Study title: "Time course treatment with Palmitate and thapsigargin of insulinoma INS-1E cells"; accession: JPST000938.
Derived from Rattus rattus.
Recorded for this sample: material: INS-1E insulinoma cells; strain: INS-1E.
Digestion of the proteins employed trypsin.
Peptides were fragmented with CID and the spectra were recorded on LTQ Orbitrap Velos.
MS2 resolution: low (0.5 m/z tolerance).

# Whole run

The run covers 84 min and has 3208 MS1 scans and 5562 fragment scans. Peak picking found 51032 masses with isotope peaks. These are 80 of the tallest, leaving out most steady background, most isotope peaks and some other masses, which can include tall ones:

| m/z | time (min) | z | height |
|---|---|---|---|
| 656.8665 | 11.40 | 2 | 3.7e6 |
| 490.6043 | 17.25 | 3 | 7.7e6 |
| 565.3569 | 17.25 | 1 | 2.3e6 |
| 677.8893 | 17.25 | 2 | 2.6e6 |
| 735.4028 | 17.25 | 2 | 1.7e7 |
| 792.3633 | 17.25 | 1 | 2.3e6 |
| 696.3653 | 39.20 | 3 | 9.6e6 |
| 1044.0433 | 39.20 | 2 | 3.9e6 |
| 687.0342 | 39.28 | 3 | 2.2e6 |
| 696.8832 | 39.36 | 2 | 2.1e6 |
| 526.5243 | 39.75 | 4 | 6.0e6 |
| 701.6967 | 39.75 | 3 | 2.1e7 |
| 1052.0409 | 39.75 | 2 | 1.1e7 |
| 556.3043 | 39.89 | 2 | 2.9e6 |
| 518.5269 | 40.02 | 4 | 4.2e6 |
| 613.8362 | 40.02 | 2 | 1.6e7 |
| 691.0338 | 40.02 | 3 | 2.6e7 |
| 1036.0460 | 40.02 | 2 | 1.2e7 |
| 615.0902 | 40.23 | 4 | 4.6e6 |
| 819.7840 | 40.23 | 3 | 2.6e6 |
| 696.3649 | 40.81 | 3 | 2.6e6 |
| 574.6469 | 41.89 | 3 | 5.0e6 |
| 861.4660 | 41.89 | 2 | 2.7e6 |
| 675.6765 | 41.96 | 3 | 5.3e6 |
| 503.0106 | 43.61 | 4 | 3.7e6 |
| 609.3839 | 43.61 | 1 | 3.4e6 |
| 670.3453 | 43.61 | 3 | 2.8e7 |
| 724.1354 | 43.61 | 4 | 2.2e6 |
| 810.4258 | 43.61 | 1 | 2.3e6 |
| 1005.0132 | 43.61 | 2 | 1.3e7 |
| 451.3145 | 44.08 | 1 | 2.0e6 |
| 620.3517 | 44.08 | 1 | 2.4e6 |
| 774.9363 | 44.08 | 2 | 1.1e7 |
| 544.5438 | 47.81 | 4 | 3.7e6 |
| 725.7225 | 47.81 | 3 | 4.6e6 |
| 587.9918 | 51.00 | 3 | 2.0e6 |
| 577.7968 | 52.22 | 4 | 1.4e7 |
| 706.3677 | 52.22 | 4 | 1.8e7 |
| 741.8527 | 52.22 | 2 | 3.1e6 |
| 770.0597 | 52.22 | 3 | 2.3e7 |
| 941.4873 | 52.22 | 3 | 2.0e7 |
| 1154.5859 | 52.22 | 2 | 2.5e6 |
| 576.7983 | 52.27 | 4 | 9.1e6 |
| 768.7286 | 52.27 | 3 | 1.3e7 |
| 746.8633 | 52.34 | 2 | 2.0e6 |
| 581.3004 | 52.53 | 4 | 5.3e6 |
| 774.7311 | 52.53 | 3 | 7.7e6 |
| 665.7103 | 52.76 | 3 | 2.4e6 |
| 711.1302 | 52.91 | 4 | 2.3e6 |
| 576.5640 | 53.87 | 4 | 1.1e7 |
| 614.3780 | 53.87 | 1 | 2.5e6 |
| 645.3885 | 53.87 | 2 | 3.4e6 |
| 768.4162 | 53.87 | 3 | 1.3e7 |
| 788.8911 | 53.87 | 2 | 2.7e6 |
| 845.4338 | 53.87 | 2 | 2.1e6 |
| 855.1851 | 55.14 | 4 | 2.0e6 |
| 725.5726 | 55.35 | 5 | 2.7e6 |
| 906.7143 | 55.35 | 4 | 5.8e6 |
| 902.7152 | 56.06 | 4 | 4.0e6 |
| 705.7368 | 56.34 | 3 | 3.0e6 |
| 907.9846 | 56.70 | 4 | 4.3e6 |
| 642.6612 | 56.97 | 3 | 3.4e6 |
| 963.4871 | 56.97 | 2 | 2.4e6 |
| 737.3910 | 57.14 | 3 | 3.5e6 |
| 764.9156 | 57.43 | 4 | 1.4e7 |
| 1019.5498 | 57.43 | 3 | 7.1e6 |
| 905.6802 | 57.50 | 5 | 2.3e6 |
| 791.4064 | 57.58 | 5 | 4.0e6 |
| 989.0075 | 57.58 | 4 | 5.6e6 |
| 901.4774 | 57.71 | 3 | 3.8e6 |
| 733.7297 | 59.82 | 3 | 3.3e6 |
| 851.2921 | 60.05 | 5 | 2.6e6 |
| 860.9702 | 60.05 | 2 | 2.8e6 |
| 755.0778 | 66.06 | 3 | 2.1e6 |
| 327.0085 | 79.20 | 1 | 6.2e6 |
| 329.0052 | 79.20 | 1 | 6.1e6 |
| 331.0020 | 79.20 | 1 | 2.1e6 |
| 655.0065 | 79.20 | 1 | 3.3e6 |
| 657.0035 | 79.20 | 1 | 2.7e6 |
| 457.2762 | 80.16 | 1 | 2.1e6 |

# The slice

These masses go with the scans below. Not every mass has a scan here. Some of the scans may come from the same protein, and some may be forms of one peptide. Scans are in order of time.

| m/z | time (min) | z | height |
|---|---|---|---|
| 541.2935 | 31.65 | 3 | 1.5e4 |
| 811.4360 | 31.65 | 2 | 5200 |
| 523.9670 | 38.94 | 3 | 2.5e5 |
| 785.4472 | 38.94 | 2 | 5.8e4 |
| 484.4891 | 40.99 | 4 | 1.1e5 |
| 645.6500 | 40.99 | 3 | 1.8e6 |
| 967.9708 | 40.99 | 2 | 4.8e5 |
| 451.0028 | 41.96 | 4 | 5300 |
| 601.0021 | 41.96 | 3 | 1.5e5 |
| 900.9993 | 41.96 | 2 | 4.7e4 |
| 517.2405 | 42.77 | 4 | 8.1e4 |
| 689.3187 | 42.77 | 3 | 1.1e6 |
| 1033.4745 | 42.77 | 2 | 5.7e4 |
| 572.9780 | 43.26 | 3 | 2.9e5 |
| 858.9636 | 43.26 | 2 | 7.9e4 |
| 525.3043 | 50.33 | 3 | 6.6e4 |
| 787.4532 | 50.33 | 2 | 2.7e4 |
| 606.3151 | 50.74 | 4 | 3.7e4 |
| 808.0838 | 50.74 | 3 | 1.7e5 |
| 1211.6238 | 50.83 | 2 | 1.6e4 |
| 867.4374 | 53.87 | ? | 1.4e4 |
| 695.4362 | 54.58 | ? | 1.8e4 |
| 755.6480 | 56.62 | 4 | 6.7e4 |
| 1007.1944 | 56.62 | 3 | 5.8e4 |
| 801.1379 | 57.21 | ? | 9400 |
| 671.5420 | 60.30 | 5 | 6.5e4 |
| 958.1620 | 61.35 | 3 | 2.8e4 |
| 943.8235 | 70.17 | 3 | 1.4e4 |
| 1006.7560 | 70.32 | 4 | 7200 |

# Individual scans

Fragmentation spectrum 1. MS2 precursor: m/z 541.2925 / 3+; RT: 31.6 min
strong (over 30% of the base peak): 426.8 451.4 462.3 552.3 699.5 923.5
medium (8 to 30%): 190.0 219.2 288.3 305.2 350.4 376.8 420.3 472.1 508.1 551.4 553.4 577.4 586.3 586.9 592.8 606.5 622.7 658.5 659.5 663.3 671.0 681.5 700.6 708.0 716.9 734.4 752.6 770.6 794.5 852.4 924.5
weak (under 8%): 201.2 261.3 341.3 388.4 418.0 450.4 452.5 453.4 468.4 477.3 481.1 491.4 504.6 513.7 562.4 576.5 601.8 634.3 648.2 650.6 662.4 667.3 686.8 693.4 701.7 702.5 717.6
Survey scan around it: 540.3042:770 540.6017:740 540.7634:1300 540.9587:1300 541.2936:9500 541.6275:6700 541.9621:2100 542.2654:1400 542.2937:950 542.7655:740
Matched peaks: 451.4 = y1 +K[iTRAQ8plex], 552.3 = y2 +T, 699.5 = y3 +F, 350.4 = y3²⁺, 770.6 = y4 +A, 659.5 = y6²⁺ +DK[iTRAQ8plex], 716.9 = y7²⁺ +D, 190.0 = b1 +[Acetyl]-M[Oxidation], 305.2 = b2 +D, 420.3 = b3 +D, 852.4 = b4 +K[iTRAQ8plex], 426.8 = b4²⁺, 923.5 = b5 +A, 462.3 = b5²⁺, 586.3 = b7²⁺ +FT, 681.5 = y3-H2O, 376.8 = y4-H2O²⁺, 708.0 = y7-H2O²⁺, 577.4 = b7-H2O²⁺, 452.5 = y1+i, 553.4 = y2+i, 700.6 = y3+i, 924.5 = b5+i
Interpretation: [Acetyl]-M[Oxidation]DDK[iTRAQ8plex]AFTK[iTRAQ8plex] - 99%

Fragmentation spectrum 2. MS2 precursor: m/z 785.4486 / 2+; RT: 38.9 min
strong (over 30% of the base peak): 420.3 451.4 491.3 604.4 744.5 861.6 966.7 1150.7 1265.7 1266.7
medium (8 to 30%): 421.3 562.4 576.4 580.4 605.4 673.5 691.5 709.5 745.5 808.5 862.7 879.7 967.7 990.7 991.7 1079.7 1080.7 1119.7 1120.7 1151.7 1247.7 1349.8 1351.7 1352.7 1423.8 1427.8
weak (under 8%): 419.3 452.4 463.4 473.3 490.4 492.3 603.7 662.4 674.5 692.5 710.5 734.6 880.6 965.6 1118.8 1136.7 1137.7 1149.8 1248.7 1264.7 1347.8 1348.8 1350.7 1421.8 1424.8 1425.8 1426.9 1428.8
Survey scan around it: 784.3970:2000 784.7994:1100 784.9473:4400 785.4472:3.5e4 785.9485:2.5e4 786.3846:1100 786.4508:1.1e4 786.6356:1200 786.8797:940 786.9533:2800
Matched peaks: 451.4 = y1 +K[iTRAQ8plex], 580.4 = y2 +E, 709.5 = y3 +E, 808.5 = y4 +V, 879.7 = y5 +A, 966.7 = y6 +S, 1079.7 = y7 +I, 1150.7 = y8 +A, 420.3 = b1 +[iTRAQ8plex]-D, 491.3 = b2 +A, 604.4 = b3 +I, 691.5 = b4 +S, 861.6 = b6 +AV, 990.7 = b7 +E, 1119.7 = b8 +E, 562.4 = y2-H2O, 473.3 = b2-H2O, 673.5 = b4-H2O, 744.5 = b5-H2O, 463.4 = a2, 576.4 = a3, 734.6 = a5, 421.3 = b1+i, 452.4 = y1+i, 492.3 = b2+i, 605.4 = b3+i, 674.5 = b4-H2O+i, 710.5 = y3+i, 745.5 = b5-H2O+i, 862.7 = b6+i, 880.6 = y5+i, 967.7 = y6+i, 991.7 = b7+i, 1080.7 = y7+i, 1120.7 = b8+i, 1151.7 = y8+i
Interpretation: [iTRAQ8plex]-DAISAVEEK[iTRAQ8plex] - 99%

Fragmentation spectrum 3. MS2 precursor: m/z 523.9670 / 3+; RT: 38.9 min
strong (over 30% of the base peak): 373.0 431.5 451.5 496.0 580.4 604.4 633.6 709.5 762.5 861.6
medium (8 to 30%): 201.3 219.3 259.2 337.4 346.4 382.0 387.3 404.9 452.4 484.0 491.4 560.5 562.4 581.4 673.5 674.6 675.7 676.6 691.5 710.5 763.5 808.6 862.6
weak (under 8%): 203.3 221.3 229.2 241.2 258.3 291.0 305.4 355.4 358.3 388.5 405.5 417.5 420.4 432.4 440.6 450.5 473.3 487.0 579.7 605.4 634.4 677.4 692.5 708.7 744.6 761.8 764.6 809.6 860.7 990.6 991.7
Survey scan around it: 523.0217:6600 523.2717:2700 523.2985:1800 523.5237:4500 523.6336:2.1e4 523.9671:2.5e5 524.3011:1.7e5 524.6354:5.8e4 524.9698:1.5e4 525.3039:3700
The same neutral mass as scan 2, in a different charge state and at about the same time. The peaks in common include scan 2's b3, b4, b6, b7, y1, y2, y3 and y4.
Matched peaks: 451.5 = y1 +K[iTRAQ8plex], 580.4 = y2 +E, 291.0 = y2²⁺, 709.5 = y3 +E, 355.4 = y3²⁺, 808.6 = y4 +V, 404.9 = y4²⁺, 440.6 = y5²⁺ +A, 484.0 = y6²⁺ +S, 420.4 = b1 +[iTRAQ8plex]-D, 491.4 = b2 +A, 604.4 = b3 +I, 691.5 = b4 +S, 346.4 = b4²⁺, 762.5 = b5 +A, 382.0 = b5²⁺, 861.6 = b6 +V, 431.5 = b6²⁺, 990.6 = b7 +E, 496.0 = b7²⁺, 560.5 = b8²⁺ +E, 562.4 = y2-H2O, 473.3 = b2-H2O, 673.5 = b4-H2O, 337.4 = b4-H2O²⁺, 744.6 = b5-H2O, 373.0 = b5-H2O²⁺, 487.0 = b7-H2O²⁺, 452.4 = y1+i, 581.4 = y2+i, 605.4 = b3+i, 674.6 = b4-H2O+i, 710.5 = y3+i, 763.5 = b5+i, 809.6 = y4+i, 862.6 = b6+i, 991.7 = b7+i
Interpretation: [iTRAQ8plex]-DAISAVEEK[iTRAQ8plex] - 99%

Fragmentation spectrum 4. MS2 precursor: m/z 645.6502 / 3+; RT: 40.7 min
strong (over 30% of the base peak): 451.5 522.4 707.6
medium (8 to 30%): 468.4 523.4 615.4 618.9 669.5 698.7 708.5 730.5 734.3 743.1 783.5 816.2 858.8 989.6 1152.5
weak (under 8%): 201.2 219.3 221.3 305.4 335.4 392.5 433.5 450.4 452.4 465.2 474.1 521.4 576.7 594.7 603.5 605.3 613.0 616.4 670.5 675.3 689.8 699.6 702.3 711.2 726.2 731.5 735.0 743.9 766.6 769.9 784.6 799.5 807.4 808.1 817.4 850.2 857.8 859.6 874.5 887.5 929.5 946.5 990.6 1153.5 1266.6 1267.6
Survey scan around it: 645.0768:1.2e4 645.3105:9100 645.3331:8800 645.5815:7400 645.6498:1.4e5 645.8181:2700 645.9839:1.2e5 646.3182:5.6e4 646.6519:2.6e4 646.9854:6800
Matched peaks: 451.5 = y1 +K[iTRAQ8plex], 522.4 = y2 +A, 669.5 = y3 +M[Oxidation], 335.4 = y3²⁺, 783.5 = y4 +N, 392.5 = y4²⁺, 474.1 = y5²⁺ +Y, 603.5 = y8²⁺ +SGD, 468.4 = b1 +[iTRAQ8plex]-Y, 615.4 = b2 +F, 730.5 = b3 +D, 874.5 = b5 +SG, 989.6 = b6 +D, 1152.5 = b7 +Y, 1266.6 = b8 +N, 707.6 = b9²⁺ +M[Oxidation], 743.1 = b10²⁺ +A, 766.6 = y4-NH3, 799.5 = b4-H2O, 734.3 = y10²⁺ or b10-H2O²⁺, 452.4 = y1+i, 523.4 = y2+i, 616.4 = b2+i, 670.5 = y3+i, 731.5 = b3+i, 784.6 = y4+i, 990.6 = b6+i, 1153.5 = b7+i, 1267.6 = b8+i
Interpretation: [iTRAQ8plex]-YFDSGDYNM[Oxidation]AK[iTRAQ8plex] - 99%

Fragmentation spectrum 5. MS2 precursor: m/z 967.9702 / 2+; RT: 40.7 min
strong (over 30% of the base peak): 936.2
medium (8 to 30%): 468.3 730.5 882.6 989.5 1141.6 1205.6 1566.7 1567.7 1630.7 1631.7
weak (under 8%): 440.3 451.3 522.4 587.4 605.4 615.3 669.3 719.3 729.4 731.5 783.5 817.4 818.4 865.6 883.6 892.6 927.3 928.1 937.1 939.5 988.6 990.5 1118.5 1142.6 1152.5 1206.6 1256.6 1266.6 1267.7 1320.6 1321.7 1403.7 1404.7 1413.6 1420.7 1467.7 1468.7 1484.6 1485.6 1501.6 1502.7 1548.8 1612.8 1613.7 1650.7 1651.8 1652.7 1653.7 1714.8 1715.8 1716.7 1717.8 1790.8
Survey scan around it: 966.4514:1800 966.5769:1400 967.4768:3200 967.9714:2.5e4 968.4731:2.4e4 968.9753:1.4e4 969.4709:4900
Same neutral mass as scan 4, in a different charge state and at about the same time. Recurring here: that scan's b2, b3, b6, b7, b8, y1, y2 and y4.
Matched peaks: 451.3 = y1 +K[iTRAQ8plex], 522.4 = y2 +A, 783.5 = y4 +NM[Oxidation], 1118.5 = y7 +GDY, 1205.6 = y8 +S, 1320.6 = y9 +D, 468.3 = b1 +[iTRAQ8plex]-Y, 615.3 = b2 +F, 730.5 = b3 +D, 817.4 = b4 +S, 989.5 = b6 +GD, 1152.5 = b7 +Y, 1266.6 = b8 +N, 1413.6 = b9 +M[Oxidation], 1484.6 = b10 +A, 440.3 = a1, 731.5 = b3+i, 818.4 = b4+i, 990.5 = b6+i, 1206.6 = y8+i, 1267.7 = b8+i, 1321.7 = y9+i, 1485.6 = b10+i
Interpretation: [iTRAQ8plex]-YFDSGDYNM[Oxidation]AK[iTRAQ8plex] - 99%

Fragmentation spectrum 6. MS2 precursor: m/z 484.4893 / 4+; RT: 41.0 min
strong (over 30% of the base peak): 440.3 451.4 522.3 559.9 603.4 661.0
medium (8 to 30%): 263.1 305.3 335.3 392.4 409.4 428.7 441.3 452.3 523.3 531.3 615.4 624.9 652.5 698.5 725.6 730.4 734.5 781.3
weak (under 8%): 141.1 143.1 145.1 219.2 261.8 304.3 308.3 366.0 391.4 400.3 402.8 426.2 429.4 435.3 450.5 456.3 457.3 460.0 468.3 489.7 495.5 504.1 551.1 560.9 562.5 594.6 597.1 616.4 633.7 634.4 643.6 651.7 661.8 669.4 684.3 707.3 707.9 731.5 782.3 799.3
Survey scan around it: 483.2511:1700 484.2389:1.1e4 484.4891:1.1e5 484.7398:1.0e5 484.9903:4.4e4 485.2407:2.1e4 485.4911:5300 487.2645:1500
The same neutral mass as scan 4, at another charge and at about the same time. Shared peaks include that scan's b2, b3, y1, y2, y3, y3²⁺, y4²⁺ and y8²⁺.
Matched peaks: 451.4 = y1 +K[iTRAQ8plex], 522.3 = y2 +A, 669.4 = y3 +M[Oxidation], 335.3 = y3²⁺, 392.4 = y4²⁺ +N, 531.3 = y6²⁺ +DY, 559.9 = y7²⁺ +G, 603.4 = y8²⁺ +S, 661.0 = y9²⁺ +D, 734.5 = y10²⁺ +F, 468.3 = b1 +[iTRAQ8plex]-Y, 615.4 = b2 +F, 730.4 = b3 +D, 409.4 = b4²⁺ +S, 725.6 = y10-H2O²⁺, 428.7 = b5-H2O²⁺, 624.9 = b8-H2O²⁺, 698.5 = b9-H2O²⁺, 440.3 = a1, 452.3 = y1+i, 523.3 = y2+i, 616.4 = b2+i, 731.5 = b3+i
Interpretation: [iTRAQ8plex]-YFDSGDYNM[Oxidation]AK[iTRAQ8plex] - 99%

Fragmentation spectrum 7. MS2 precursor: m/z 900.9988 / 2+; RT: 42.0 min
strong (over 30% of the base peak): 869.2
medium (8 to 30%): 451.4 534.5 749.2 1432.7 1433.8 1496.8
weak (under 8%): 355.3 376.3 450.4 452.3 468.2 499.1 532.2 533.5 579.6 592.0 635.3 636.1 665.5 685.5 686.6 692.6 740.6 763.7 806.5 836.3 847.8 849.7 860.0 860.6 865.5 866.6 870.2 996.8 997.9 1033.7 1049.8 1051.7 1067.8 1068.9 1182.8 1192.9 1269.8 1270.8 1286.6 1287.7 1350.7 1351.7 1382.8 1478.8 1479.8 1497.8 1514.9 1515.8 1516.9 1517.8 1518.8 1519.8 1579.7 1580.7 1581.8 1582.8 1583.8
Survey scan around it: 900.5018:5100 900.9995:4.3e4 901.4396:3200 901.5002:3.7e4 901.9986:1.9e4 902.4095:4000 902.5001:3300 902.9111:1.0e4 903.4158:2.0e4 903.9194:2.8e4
Matched peaks: 451.4 = y1 +K[iTRAQ8plex], 1067.8 = y4 +ALK[iTRAQ8plex], 1182.8 = y5 +D, 1269.8 = y6 +S, 635.3 = y6²⁺, 1496.8 = y8 +NL, 749.2 = y8²⁺, 532.2 = b4, 1350.7 = b9, 452.3 = y1+i, 1068.9 = y4+i, 1270.8 = y6+i, 1351.7 = b9+i, 1497.8 = y8+i
Interpretation: [Acetyl]-M[Oxidation]DNLSDALK[iTRAQ8plex]K[iTRAQ8plex] - 99%

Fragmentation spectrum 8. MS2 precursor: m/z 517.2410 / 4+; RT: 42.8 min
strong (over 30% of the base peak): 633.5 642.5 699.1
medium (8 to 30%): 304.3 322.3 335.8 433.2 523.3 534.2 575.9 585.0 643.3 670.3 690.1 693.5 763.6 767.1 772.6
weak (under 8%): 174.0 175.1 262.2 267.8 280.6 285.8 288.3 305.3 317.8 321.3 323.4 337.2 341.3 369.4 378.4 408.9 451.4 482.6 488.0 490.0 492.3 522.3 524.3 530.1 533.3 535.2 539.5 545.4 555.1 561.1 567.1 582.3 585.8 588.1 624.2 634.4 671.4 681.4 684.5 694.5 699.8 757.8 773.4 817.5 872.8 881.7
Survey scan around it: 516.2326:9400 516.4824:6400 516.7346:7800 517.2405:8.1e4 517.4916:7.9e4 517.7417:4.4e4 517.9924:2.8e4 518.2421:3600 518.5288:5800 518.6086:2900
Matched peaks: 304.3 = y2 +ER, 433.2 = y3 +E, 534.2 = y4 +T, 681.4 = y5 +F, 585.0 = y9²⁺, 642.5 = y10²⁺ +D, 699.1 = y11²⁺ +I, 772.6 = y12²⁺ +M[Oxidation], 523.3 = b1 +[iTRAQ8plex]-W[Dioxidation], 670.3 = b2 +M[Oxidation], 335.8 = b2²⁺, 693.5 = b8²⁺, 767.1 = b9²⁺ +F, 575.9 = y9-H2O²⁺, 633.5 = y10-H2O²⁺, 524.3 = b1+i, 535.2 = y4+i, 671.4 = b2+i
Interpretation: [iTRAQ8plex]-W[Dioxidation]M[Oxidation]IDSRDEFTEER - 90%

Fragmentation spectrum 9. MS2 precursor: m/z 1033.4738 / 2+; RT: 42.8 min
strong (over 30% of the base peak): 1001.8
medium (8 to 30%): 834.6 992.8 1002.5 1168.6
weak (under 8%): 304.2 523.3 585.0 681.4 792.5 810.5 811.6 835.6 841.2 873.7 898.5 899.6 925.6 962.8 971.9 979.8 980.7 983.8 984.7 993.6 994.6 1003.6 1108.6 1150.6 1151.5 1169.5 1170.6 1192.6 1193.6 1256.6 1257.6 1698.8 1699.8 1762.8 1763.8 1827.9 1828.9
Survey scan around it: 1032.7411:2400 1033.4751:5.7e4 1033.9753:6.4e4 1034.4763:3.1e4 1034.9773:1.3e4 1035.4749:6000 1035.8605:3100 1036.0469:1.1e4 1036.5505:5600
Matched peaks: 304.2 = y2 +ER, 681.4 = y5 +FTE, 810.5 = y6 +E, 1168.6 = y9 +SRD, 898.5 = b4, 1256.6 = b7 +SRD, 1762.8 = b11, 1150.6 = y9-H2O, 1151.5 = y9-NH3, 811.6 = y6+i, 899.6 = b4+i, 1169.5 = y9+i, 1257.6 = b7+i, 1763.8 = b11+i
Interpretation: [iTRAQ8plex]-W[Dioxidation]M[Oxidation]IDSRDEFTEER - 40%

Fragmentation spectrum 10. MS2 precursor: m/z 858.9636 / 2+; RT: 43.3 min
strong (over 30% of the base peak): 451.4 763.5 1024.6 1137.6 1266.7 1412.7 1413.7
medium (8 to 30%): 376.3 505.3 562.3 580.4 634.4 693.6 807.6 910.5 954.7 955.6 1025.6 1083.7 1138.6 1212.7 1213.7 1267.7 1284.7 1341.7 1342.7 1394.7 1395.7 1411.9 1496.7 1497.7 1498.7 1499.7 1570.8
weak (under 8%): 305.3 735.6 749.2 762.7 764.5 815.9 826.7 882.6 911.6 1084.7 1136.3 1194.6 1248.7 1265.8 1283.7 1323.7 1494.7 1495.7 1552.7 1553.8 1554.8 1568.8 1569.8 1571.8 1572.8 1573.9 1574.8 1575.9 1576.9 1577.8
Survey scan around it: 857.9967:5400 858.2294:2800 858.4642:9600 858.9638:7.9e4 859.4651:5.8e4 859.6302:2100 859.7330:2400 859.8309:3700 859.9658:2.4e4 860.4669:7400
Matched peaks: 451.4 = y1 +K[iTRAQ8plex], 580.4 = y2 +E, 693.6 = y3 +I, 807.6 = y4 +N, 954.7 = y5 +F, 1083.7 = y6 +E, 1212.7 = y7 +E, 1341.7 = y8 +E, 376.3 = b1 +[iTRAQ8plex]-A, 505.3 = b2 +E, 634.4 = b3 +E, 763.5 = b4 +E, 910.5 = b5 +F, 1024.6 = b6 +N, 1137.6 = b7 +I, 1266.7 = b8 +E, 562.3 = y2-H2O, 1194.6 = y7-H2O, 1323.7 = y8-H2O, 1248.7 = b8-H2O, 882.6 = a5, 764.5 = b4+i, 911.6 = b5+i, 955.6 = y5+i, 1025.6 = b6+i, 1084.7 = y6+i, 1138.6 = b7+i, 1213.7 = y7+i, 1267.7 = b8+i, 1342.7 = y8+i
Interpretation: [iTRAQ8plex]-AEEEFNIEK[iTRAQ8plex] - 99%

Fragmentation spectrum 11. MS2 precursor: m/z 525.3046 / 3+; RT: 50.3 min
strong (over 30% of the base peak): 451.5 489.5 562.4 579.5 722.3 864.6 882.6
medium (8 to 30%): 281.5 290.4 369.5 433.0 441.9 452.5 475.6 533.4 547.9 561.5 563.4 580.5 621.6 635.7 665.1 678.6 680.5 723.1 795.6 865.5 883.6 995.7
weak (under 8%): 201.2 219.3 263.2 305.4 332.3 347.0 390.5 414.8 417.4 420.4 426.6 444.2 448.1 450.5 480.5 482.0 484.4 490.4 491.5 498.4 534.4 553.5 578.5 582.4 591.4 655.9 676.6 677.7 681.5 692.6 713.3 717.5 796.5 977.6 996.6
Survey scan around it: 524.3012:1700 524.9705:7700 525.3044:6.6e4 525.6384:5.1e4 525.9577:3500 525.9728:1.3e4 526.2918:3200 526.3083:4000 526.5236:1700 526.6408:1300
Matched peaks: 451.5 = y1 +K[iTRAQ8plex], 579.5 = y2 +Q, 290.4 = y2²⁺, 692.6 = y3 +L, 390.5 = y4²⁺ +S, 448.1 = y5²⁺ +D, 420.4 = b1 +[iTRAQ8plex]-D, 533.4 = b2 +I, 680.5 = b3 +F, 795.6 = b4 +D, 882.6 = b5 +S, 441.9 = b5²⁺, 995.7 = b6 +L, 498.4 = b6²⁺, 562.4 = b7²⁺ +Q, 561.5 = y2-H2O, 864.6 = b5-H2O, 433.0 = b5-H2O²⁺, 977.6 = b6-H2O, 489.5 = b6-H2O²⁺, 452.5 = y1+i, 534.4 = b2+i, 580.5 = y2+i, 681.5 = b3+i, 796.5 = b4+i, 865.5 = b5-H2O+i, 883.6 = b5+i, 996.6 = b6+i
Interpretation: [iTRAQ8plex]-DIFDSLQK[iTRAQ8plex] - 99%

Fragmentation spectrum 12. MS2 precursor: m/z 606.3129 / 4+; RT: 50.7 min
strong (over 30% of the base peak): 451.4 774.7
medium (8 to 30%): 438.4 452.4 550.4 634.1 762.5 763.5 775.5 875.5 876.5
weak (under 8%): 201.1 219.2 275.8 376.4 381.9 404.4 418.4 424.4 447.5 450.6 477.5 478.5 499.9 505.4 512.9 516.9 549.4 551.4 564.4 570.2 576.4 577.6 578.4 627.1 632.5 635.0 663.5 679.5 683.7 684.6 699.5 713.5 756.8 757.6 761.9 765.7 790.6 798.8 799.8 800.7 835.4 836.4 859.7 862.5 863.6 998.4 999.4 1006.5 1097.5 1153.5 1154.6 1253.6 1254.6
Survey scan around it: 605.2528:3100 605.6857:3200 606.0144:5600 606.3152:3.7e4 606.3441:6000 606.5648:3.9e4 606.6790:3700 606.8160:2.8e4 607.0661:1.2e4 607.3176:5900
Matched peaks: 451.4 = y1 +K[iTRAQ8plex], 550.4 = y2 +V, 713.5 = y3 +Y, 774.7 = y10²⁺, 859.7 = y12²⁺ +GI, 376.4 = b1 +[iTRAQ8plex]-A, 447.5 = b2 +A, 576.4 = b3 +E, 762.5 = b5 +EG, 875.5 = b6 +I, 438.4 = b6²⁺, 452.4 = y1+i, 551.4 = y2+i, 763.5 = b5+i, 876.5 = b6+i
Interpretation: [iTRAQ8plex]-AAEEGIPAFTC[Carbamidomethyl]EEYVK[iTRAQ8plex] - 99%

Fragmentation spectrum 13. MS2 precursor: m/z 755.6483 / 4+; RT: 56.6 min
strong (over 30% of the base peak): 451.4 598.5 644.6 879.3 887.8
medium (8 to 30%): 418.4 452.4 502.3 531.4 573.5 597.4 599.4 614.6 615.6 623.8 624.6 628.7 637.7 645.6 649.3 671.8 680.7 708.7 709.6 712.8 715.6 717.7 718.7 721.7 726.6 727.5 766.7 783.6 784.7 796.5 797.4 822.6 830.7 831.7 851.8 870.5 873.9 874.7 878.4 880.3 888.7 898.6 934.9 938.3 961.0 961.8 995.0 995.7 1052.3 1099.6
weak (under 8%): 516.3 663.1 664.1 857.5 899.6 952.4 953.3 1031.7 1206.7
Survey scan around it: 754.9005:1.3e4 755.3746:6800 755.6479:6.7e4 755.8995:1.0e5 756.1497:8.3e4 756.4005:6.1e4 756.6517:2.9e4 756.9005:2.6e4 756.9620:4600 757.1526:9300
Matched peaks: 451.4 = y1 +K[iTRAQ8plex], 598.5 = y2 +F, 726.6 = y3 +Q, 783.6 = y4 +G, 898.6 = y5 +D, 1099.6 = y7 +SN, 680.7 = y9²⁺ +IF, 938.3 = y13²⁺, 1052.3 = y15²⁺ +NN, 418.4 = b1 +[iTRAQ8plex]-I, 531.4 = b2 +L, 644.6 = b3 +I, 715.6 = b4 +A, 830.7 = b5 +D, 1031.7 = b7 +SN, 516.3 = b7²⁺, 717.7 = b10²⁺ +NQC[Carbamidomethyl], 887.8 = b13²⁺ +VQI, 961.0 = b14²⁺ +F, 952.4 = b14-H2O²⁺, 452.4 = y1+i, 599.4 = y2+i, 645.6 = b3+i, 727.5 = y3+i, 784.7 = y4+i, 831.7 = b5+i
Interpretation: [iTRAQ8plex]-ILIADSNNQC[Carbamidomethyl]VQIFSNDGQFK[iTRAQ8plex] - 99%

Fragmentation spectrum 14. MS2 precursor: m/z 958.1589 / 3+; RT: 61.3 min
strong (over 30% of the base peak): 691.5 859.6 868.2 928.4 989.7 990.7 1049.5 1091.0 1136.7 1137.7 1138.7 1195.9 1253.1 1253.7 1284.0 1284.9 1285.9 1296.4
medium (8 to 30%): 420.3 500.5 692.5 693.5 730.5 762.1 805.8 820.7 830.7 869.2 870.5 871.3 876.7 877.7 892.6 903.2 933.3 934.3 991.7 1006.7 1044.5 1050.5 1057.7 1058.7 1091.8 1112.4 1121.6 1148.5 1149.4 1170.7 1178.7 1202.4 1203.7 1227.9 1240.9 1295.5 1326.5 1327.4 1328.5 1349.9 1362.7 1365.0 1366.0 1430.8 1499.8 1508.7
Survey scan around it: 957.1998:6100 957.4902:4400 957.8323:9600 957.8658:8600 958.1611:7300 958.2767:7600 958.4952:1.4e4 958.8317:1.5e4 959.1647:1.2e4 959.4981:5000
Matched peaks: 892.6 = y7, 989.7 = y8 +P, 1136.7 = y9 +F, 1508.7 = y12 +C[Carbamidomethyl]PD, 1091.0 = y18²⁺, 1148.5 = y19²⁺ +D, 691.5 = b4, 1006.7 = b7 +SLD, 1362.7 = b10 +RAE, 762.1 = b11²⁺ +C[Carbamidomethyl], 868.2 = b13²⁺ +PD, 1137.7 = y9+i
Interpretation: [iTRAQ8plex]-SLADSLDRAEC[Carbamidomethyl]PDFPYLNTLLR at M+2 - 65%; [iTRAQ8plex]-SLADSLDRAEC[Carbamidomethyl]PDFPYLN[Deamidated]TLLR at M+1 - 10%

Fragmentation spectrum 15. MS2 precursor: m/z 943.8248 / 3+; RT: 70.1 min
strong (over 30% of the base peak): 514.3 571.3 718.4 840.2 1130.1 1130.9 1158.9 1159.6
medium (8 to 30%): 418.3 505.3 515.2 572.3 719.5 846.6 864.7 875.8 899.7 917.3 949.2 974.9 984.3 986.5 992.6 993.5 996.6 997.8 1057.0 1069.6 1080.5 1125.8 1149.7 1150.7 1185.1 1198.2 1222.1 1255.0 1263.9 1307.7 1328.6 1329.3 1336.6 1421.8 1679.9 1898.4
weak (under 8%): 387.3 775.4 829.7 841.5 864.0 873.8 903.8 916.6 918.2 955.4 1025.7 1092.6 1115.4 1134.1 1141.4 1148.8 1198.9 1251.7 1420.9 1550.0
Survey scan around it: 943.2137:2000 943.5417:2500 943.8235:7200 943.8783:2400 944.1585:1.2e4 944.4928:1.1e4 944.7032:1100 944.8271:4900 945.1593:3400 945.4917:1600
Matched peaks: 514.3 = y4, 571.3 = y5 +G, 718.4 = y6 +F, 1080.5 = y9 +FSQ, 418.3 = b1 +[iTRAQ8plex]-L, 505.3 = b2 +S, 1307.7 = b9, 1420.9 = b10 +L, 1550.0 = b11 +E, 775.4 = b11²⁺, 840.2 = b12²⁺ +E, 875.8 = b13²⁺ +A, 949.2 = b14²⁺ +F, 992.6 = b15²⁺ +S, 1057.0 = b16²⁺ +Q, 1130.1 = b17²⁺ +F, 1158.9 = b18²⁺ +G, 1263.9 = b20²⁺ +PI, 1328.6 = b21²⁺ +E, 916.6 = y8-NH3, 1149.7 = b18-H2O²⁺, 846.6 = b5-H2O or y7, 515.2 = y4+i, 572.3 = y5+i, 719.5 = y6+i
Interpretation: [iTRAQ8plex]-LSPYVSNELLEEAFSQFGPIER - 99%

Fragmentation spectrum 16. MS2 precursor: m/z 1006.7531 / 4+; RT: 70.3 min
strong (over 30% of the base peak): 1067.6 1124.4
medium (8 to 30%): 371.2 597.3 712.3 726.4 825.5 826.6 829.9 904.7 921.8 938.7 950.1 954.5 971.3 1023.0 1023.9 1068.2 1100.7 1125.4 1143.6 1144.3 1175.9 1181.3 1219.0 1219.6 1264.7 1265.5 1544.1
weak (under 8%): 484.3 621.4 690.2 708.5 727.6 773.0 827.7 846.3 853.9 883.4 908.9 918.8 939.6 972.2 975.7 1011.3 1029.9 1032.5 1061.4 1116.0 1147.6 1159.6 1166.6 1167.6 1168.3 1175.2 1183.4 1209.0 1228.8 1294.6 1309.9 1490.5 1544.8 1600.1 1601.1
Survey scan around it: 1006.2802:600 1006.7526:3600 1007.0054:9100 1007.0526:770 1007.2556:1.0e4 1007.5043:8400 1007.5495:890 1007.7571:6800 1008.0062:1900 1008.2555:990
Matched peaks: -
Interpretation: not identified

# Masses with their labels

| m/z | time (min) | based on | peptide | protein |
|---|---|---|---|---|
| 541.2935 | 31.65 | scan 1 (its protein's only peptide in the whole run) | [Acetyl]-M[Oxidation]DDK[iTRAQ8plex]AFTK[iTRAQ8plex] | Ppp2cb (rests on one peptide) |
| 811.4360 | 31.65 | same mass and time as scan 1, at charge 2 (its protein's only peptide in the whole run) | [Acetyl]-M[Oxidation]DDK[iTRAQ8plex]AFTK[iTRAQ8plex] | Ppp2cb (rests on one peptide) |
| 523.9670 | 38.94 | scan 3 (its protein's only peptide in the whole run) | [iTRAQ8plex]-DAISAVEEK[iTRAQ8plex] | Kifbp (rests on one peptide) |
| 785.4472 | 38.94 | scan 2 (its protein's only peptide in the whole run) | [iTRAQ8plex]-DAISAVEEK[iTRAQ8plex] | Kifbp (rests on one peptide) |
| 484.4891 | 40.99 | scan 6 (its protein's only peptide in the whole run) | [iTRAQ8plex]-YFDSGDYNM[Oxidation]AK[iTRAQ8plex] | Ensa (or a close relative) (rests on one peptide) |
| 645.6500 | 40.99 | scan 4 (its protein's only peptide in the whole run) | [iTRAQ8plex]-YFDSGDYNM[Oxidation]AK[iTRAQ8plex] | Ensa (or a close relative) (rests on one peptide) |
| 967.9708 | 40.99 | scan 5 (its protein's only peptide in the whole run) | [iTRAQ8plex]-YFDSGDYNM[Oxidation]AK[iTRAQ8plex] | Ensa (or a close relative) (rests on one peptide) |
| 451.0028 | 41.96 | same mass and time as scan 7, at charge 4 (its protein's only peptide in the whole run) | [Acetyl]-M[Oxidation]DNLSDALK[iTRAQ8plex]K[iTRAQ8plex] | Rap1gds1 (rests on one peptide) |
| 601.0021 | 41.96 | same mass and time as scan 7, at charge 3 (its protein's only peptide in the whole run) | [Acetyl]-M[Oxidation]DNLSDALK[iTRAQ8plex]K[iTRAQ8plex] | Rap1gds1 (rests on one peptide) |
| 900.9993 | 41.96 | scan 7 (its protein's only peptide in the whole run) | [Acetyl]-M[Oxidation]DNLSDALK[iTRAQ8plex]K[iTRAQ8plex] | Rap1gds1 (rests on one peptide) |
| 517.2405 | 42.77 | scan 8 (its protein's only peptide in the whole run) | [iTRAQ8plex]-W[Dioxidation]M[Oxidation]IDSRDEFTEER | Sdhb (rests on one peptide) |
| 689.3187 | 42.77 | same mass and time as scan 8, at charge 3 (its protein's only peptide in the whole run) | [iTRAQ8plex]-W[Dioxidation]M[Oxidation]IDSRDEFTEER | Sdhb (rests on one peptide) |
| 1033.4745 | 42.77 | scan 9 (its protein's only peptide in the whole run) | [iTRAQ8plex]-W[Dioxidation]M[Oxidation]IDSRDEFTEER (only a guess) | Sdhb, if the peptide is right (rests on one peptide) |
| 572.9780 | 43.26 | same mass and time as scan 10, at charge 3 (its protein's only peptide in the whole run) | [iTRAQ8plex]-AEEEFNIEK[iTRAQ8plex] | Atp6v1e1 (rests on one peptide) |
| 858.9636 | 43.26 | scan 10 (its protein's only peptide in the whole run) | [iTRAQ8plex]-AEEEFNIEK[iTRAQ8plex] | Atp6v1e1 (rests on one peptide) |
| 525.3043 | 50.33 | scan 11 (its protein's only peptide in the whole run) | [iTRAQ8plex]-DIFDSLQK[iTRAQ8plex] | Prune1 (rests on one peptide) |
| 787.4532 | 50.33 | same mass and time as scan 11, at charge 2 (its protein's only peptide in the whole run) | [iTRAQ8plex]-DIFDSLQK[iTRAQ8plex] | Prune1 (rests on one peptide) |
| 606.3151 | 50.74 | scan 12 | [iTRAQ8plex]-AAEEGIPAFTC[Carbamidomethyl]EEYVK[iTRAQ8plex] | Dis3 |
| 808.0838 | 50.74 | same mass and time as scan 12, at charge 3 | [iTRAQ8plex]-AAEEGIPAFTC[Carbamidomethyl]EEYVK[iTRAQ8plex] | Dis3 |
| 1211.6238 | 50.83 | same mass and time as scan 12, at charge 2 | [iTRAQ8plex]-AAEEGIPAFTC[Carbamidomethyl]EEYVK[iTRAQ8plex] | Dis3 |
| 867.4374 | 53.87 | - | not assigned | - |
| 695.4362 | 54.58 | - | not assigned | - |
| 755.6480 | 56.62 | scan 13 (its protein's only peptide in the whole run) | [iTRAQ8plex]-ILIADSNNQC[Carbamidomethyl]VQIFSNDGQFK[iTRAQ8plex] | Trim2 (rests on one peptide) |
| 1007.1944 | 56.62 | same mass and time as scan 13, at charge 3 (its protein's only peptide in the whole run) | [iTRAQ8plex]-ILIADSNNQC[Carbamidomethyl]VQIFSNDGQFK[iTRAQ8plex] | Trim2 (rests on one peptide) |
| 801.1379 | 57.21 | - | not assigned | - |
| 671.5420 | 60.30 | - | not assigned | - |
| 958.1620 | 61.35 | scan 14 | [iTRAQ8plex]-SLADSLDRAEC[Carbamidomethyl]PDFPYLNTLLR at M+2 (uncertain) | Dis3, if the peptide is right |
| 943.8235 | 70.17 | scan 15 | [iTRAQ8plex]-LSPYVSNELLEEAFSQFGPIER | Sfpq |
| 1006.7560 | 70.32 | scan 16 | not assigned | - |